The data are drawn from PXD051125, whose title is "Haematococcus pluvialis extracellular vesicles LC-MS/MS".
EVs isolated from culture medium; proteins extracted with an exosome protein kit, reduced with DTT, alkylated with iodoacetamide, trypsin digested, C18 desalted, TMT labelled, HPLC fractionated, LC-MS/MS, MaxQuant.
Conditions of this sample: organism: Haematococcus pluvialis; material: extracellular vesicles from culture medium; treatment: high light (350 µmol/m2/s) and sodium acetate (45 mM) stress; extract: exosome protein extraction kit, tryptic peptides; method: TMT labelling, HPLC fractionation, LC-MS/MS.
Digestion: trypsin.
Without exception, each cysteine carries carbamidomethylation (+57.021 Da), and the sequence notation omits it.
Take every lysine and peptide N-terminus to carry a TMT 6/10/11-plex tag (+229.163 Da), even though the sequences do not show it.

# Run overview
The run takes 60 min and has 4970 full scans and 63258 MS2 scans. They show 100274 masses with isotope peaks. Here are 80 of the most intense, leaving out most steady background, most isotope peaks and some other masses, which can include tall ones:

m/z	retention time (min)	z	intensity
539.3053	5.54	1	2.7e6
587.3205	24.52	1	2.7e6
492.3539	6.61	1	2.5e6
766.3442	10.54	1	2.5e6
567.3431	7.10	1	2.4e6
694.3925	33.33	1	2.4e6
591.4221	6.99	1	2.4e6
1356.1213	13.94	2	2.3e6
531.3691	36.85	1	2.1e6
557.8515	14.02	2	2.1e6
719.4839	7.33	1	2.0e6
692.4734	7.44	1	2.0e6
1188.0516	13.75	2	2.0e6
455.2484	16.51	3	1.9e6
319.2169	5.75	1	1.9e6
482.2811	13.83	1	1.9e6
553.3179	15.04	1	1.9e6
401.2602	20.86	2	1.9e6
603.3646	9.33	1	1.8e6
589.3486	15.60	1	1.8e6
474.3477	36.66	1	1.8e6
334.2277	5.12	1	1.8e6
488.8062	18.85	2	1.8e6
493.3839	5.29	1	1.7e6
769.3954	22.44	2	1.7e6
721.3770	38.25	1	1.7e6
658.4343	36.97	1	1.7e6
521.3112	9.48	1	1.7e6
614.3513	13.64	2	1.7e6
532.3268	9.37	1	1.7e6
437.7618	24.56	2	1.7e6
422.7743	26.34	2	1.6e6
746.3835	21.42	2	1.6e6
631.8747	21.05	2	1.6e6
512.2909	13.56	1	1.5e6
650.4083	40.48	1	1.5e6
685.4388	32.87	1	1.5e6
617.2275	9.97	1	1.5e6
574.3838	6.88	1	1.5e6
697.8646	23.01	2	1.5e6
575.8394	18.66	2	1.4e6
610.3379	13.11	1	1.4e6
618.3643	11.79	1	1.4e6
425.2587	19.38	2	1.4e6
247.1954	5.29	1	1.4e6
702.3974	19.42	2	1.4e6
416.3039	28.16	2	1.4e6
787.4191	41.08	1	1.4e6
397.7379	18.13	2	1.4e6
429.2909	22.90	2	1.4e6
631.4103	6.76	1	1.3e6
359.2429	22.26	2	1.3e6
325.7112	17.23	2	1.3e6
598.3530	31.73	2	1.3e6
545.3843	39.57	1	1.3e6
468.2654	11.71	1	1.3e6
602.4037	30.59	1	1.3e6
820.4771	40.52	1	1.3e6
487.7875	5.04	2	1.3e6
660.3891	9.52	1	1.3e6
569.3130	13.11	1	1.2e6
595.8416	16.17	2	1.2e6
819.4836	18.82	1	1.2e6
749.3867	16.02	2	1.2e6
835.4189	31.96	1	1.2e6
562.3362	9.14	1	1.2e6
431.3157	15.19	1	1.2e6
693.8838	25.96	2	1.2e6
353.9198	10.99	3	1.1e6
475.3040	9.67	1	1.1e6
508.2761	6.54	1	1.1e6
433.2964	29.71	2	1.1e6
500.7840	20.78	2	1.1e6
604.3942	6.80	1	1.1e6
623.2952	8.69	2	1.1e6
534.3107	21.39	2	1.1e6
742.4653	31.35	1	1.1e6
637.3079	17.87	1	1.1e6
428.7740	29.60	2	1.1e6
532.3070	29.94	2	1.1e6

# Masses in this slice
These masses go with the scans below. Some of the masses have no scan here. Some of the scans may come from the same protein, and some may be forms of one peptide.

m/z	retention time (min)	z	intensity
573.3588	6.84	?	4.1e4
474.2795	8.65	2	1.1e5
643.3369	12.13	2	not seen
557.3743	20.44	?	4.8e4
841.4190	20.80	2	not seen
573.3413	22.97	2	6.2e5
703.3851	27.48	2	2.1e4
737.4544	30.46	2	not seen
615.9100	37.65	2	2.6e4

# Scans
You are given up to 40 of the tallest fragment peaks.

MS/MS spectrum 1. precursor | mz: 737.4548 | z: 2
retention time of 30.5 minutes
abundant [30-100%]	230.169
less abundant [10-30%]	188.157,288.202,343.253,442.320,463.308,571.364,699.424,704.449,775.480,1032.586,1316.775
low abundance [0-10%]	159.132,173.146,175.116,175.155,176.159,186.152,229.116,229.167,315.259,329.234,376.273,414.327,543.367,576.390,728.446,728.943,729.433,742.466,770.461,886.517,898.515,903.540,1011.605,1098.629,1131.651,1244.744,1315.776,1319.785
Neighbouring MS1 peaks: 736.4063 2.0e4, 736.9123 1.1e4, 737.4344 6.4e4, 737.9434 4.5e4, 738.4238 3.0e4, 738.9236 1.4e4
Interpretation: LVEQAQLSK (prob. 0.99)
From: HMA domain-containing protein (HaLaN_09767, A0A699Z3H7, Haematococcus lacustris)
Fragment assignments: 376.273 is y1; 463.308 is y2; 576.390 is y3; 704.449 is y4; 775.480 is y5; 903.540 is y6; 1032.586 is y7; 1131.651 is y8; 343.253 is b1; 442.320 is b2; 571.364 is b3; 699.424 is b4; 770.461 is b5; 898.515 is b6; 1011.605 is b7; 1098.629 is b8; 886.517 is y6-NH3; 315.259 is a1; 414.327 is a2; 543.367 is a3; 742.466 is a5; 728.446 is prec-H2O++; 728.943 is prec-NH3++; 229.116 is VE internal; 230.169 is tag ion

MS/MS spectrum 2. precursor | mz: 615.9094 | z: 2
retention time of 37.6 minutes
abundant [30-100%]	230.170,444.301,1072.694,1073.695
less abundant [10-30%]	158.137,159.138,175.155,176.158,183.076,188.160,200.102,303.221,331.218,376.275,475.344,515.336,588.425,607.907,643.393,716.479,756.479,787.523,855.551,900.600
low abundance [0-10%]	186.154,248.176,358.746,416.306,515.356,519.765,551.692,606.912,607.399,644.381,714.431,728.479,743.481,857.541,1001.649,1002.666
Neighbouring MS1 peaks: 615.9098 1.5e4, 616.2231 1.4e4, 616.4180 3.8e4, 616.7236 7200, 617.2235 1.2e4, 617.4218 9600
Interpretation: TLAQIVK (prob. 0.99)
From: HMA domain-containing protein (HaLaN_09767, A0A699Z3H7, Haematococcus lacustris)
Fragment assignments: 376.275 is y1; 475.344 is y2; 588.425 is y3; 716.479 is y4; 358.746 is y4++; 787.523 is y5; 900.600 is y6; 331.218 is b1; 444.301 is b2; 515.336 is b3; 643.393 is b4; 756.479 is b5; 855.551 is b6; 303.221 is a1; 416.306 is a2; 606.912 is prec-H2O++; 607.399 is prec-NH3++; 200.102 is AQ internal; 230.170 is tag ion

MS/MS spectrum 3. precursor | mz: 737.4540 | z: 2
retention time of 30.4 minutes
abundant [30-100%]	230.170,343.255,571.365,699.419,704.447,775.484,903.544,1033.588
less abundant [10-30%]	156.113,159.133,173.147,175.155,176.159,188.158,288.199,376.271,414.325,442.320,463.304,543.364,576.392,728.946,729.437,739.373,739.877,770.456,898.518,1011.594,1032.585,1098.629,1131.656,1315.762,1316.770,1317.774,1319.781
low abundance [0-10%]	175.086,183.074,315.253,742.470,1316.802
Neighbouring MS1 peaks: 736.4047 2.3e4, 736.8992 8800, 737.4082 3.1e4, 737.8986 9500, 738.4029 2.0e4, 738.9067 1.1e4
Same precursor as scan 1 and at about the same time. The peaks in common include scan 1's y1, y2, y3, y4, y5, y6, y7 and y8.
Interpretation: LVEQAQLSK (prob. 0.99)
From: HMA domain-containing protein (HaLaN_09767, A0A699Z3H7, Haematococcus lacustris)
Fragment assignments: 376.271 is y1; 463.304 is y2; 576.392 is y3; 704.447 is y4; 775.484 is y5; 903.544 is y6; 1032.585 is y7; 1131.656 is y8; 343.255 is b1; 442.320 is b2; 571.365 is b3; 699.419 is b4; 770.456 is b5; 898.518 is b6; 1011.594 is b7; 1098.629 is b8; 315.253 is a1; 414.325 is a2; 543.364 is a3; 728.946 is prec-NH3++; 230.170 is tag ion; 1033.588 is y7 isotope

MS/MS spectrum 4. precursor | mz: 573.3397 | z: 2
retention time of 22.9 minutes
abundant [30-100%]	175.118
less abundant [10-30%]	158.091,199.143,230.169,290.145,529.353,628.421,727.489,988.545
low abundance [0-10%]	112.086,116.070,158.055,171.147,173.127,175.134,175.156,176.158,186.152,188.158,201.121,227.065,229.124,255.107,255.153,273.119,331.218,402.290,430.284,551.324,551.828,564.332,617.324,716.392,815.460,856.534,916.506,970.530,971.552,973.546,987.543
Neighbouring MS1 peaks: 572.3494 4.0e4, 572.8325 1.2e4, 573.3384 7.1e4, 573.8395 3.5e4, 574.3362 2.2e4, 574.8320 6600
Interpretation: TVVVVEDR (prob. 0.99)
From: Uncharacterized protein (HaLaN_21934, A0A699ZX44, Haematococcus lacustris)
Fragment assignments: 175.118 is y1; 290.145 is y2; 617.324 is y5; 716.392 is y6; 815.460 is y7; 331.218 is b1; 430.284 is b2; 529.353 is b3; 628.421 is b4; 727.489 is b5; 856.534 is b6; 971.552 is b7; 158.091 is y1-NH3; 273.119 is y2-NH3; 402.290 is a2; 564.332 is prec-H2O++; 171.147 is VV-CO internal; 199.143 is VV internal; 112.086 is immonium R-NH3; 230.169 is tag ion

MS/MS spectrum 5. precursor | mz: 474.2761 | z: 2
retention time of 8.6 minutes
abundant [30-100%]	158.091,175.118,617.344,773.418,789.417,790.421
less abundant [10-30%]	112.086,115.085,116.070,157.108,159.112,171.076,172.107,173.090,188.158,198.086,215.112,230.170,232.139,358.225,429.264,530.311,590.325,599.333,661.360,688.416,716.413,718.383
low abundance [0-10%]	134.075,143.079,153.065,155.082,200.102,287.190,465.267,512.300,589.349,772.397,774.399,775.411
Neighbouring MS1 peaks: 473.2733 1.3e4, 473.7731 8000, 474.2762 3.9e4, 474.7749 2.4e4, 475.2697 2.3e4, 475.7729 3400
Interpretation: GAATSVGR (prob. 0.99)
From: Uncharacterized protein (HaLaN_21934, A0A699ZX44, Haematococcus lacustris)
Fragment assignments: 175.118 is y1; 232.139 is y2; 590.325 is y6; 661.360 is y7; 287.190 is b1; 358.225 is b2; 429.264 is b3; 530.311 is b4; 617.344 is b5; 716.413 is b6; 157.108 is y1-H2O; 158.091 is y1-NH3; 215.112 is y2-NH3; 512.300 is b4-H2O; 599.333 is b5-H2O; 589.349 is a5; 688.416 is a6; 465.267 is prec-H2O++; 115.085 is AA-CO internal; 143.079 is AA internal; 155.082 is AT-H2O internal; 173.090 is AT internal; 112.086 is immonium R-NH3; 230.170 is tag ion

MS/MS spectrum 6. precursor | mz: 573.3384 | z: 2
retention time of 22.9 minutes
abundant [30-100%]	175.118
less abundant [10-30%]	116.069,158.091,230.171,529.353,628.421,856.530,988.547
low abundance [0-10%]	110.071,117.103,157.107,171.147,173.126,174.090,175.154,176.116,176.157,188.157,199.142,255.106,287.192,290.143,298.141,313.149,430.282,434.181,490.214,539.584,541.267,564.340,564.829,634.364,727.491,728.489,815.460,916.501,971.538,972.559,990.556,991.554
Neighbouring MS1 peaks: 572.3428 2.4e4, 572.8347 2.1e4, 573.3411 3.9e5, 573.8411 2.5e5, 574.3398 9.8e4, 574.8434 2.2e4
Same precursor as scan 4 and at about the same time. Shared peaks include scan 4's b2, b3, b4, b5, b6, y1, y2 and y7.
Interpretation: TVVVVEDR (prob. 0.99)
From: Uncharacterized protein (HaLaN_21934, A0A699ZX44, Haematococcus lacustris)
Fragment assignments: 175.118 is y1; 290.143 is y2; 815.460 is y7; 430.282 is b2; 529.353 is b3; 628.421 is b4; 727.491 is b5; 856.530 is b6; 157.107 is y1-H2O; 158.091 is y1-NH3; 564.340 is prec-H2O++; 564.829 is prec-NH3++; 171.147 is VV-CO internal; 199.142 is VV internal; 230.171 is tag ion

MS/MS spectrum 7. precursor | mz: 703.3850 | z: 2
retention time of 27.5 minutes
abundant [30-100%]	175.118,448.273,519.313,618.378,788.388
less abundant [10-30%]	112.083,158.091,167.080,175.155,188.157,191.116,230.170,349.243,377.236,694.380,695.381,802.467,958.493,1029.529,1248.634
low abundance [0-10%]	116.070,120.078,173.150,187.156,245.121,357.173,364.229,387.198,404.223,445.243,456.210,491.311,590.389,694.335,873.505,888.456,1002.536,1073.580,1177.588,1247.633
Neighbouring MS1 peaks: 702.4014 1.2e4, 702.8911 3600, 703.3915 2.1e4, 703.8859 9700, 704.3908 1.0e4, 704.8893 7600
Interpretation: FAAVPSAEAASR (prob. 0.99)
From: RRM domain-containing protein (HaLaN_13832, A0A699ZN08, Haematococcus lacustris)
Fragment assignments: 175.118 is y1; 404.223 is y4; 788.388 is y8; 958.493 is y10; 1029.529 is y11; 377.236 is b1; 448.273 is b2; 519.313 is b3; 618.378 is b4; 802.467 is b6; 873.505 is b7; 1002.536 is b8; 1073.580 is b9; 158.091 is y1-NH3; 245.121 is y2-NH3; 387.198 is y4-NH3; 349.243 is a1; 491.311 is a3; 694.380 is prec-H2O++; 456.210 is PSAEA internal; 120.078 is immonium F; 230.170 is tag ion

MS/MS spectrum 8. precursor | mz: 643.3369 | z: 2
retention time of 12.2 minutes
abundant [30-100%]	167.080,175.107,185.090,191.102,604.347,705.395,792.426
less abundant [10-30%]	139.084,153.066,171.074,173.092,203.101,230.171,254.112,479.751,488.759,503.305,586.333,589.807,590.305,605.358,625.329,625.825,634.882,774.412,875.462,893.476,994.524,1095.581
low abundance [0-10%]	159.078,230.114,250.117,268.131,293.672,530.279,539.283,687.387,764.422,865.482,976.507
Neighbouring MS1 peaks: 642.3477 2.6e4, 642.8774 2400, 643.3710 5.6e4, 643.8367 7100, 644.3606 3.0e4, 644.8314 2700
Interpretation: ATTTTSTTTTA (prob. 0.99)
From: Uncharacterized protein (HaLaN_21934, A0A699ZX44, Haematococcus lacustris)
Fragment assignments: 191.102 is y2; 503.305 is b3; 604.347 is b4; 705.395 is b5; 792.426 is b6; 893.476 is b7; 994.524 is b8; 1095.581 is b9; 173.092 is y2-H2O; 586.333 is b4-H2O; 687.387 is b5-H2O; 774.412 is b6-H2O; 875.462 is b7-H2O; 976.507 is b8-H2O; 865.482 is a7; 175.107 is TT-CO internal; 185.090 is TT-H2O internal; 203.101 is TT internal; 230.171 is tag ion

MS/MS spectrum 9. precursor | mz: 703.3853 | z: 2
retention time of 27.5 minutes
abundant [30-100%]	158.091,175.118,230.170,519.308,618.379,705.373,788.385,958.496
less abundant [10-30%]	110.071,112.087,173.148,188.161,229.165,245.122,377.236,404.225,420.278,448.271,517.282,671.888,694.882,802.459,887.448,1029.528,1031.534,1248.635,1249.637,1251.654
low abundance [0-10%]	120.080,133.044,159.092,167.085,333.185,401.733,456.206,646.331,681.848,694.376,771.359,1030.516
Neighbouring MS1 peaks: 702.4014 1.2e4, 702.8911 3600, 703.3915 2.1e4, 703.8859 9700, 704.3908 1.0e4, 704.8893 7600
The same precursor as scan 7 and at about the same time. Recurring here: scan 7's b3, b4, b6, y1, y4, y8, y10 and y11.
Interpretation: FAAVPSAEAASR (prob. 0.99)
From: RRM domain-containing protein (HaLaN_13832, A0A699ZN08, Haematococcus lacustris)
Fragment assignments: 175.118 is y1; 333.185 is y3; 404.225 is y4; 788.385 is y8; 887.448 is y9; 958.496 is y10; 1029.528 is y11; 377.236 is b1; 448.271 is b2; 519.308 is b3; 618.379 is b4; 802.459 is b6; 158.091 is y1-NH3; 245.122 is y2-NH3; 771.359 is y8-NH3; 420.278 is a2; 694.376 is prec-H2O++; 456.206 is PSAEA internal; 112.087 is immonium R-NH3; 120.080 is immonium F; 230.170 is tag ion

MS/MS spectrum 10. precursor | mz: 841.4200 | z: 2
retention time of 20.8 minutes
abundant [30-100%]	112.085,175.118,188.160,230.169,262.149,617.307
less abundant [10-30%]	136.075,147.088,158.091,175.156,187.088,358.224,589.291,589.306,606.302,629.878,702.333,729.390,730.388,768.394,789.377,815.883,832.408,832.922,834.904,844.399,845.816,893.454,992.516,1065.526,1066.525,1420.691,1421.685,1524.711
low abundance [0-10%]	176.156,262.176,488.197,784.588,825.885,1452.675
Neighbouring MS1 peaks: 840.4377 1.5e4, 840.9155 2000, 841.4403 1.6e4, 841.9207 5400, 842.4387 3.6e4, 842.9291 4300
Interpretation: QGSDLYVANAGDSR (prob. 0.99)
From: PPM-type phosphatase domain-containing protein (HaLaN_00071, A0A699Y8B0, Haematococcus lacustris)
Fragment assignments: 175.118 is y1; 262.149 is y2; 789.377 is y8; 1065.526 is y10; 358.224 is b1; 617.307 is b4; 730.388 is b5; 893.454 is b6; 992.516 is b7; 1420.691 is b12; 158.091 is y1-NH3; 589.306 is a4; 832.408 is prec-H2O++; 112.085 is immonium R-NH3; 136.075 is immonium Y; 230.169 is tag ion; 1066.525 is y10 isotope; 1421.685 is b12 isotope

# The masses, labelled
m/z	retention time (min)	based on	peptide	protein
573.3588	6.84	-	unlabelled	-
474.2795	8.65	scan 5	GAATSVGR	Uncharacterized protein (A0A699ZX44)
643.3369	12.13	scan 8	ATTTTSTTTTA	Uncharacterized protein (A0A699ZX44)
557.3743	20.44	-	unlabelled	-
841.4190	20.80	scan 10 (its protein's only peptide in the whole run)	QGSDLYVANAGDSR	PPM-type phosphatase domain-containing protein (A0A699Y8B0) (rests on one peptide)
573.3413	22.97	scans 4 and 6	TVVVVEDR	Uncharacterized protein (A0A699ZX44)
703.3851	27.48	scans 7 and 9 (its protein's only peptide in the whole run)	FAAVPSAEAASR	RRM domain-containing protein (A0A699ZN08) (rests on one peptide)
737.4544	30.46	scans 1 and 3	LVEQAQLSK	HMA domain-containing protein (A0A699Z3H7)
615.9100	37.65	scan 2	TLAQIVK	HMA domain-containing protein (A0A699Z3H7)

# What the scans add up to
- Scans 1, 2 and 3: 2 peptides of HMA domain-containing protein (HaLaN_09767, A0A699Z3H7, Haematococcus lacustris). These scans cover residues 380-395 of its 714 residues.
- Scans 4, 5, 6 and 8: 3 peptides of Uncharacterized protein (HaLaN_21934, A0A699ZX44, Haematococcus lacustris). These scans cover residues 51-58, 216-223 and 338-348 of its 349 residues.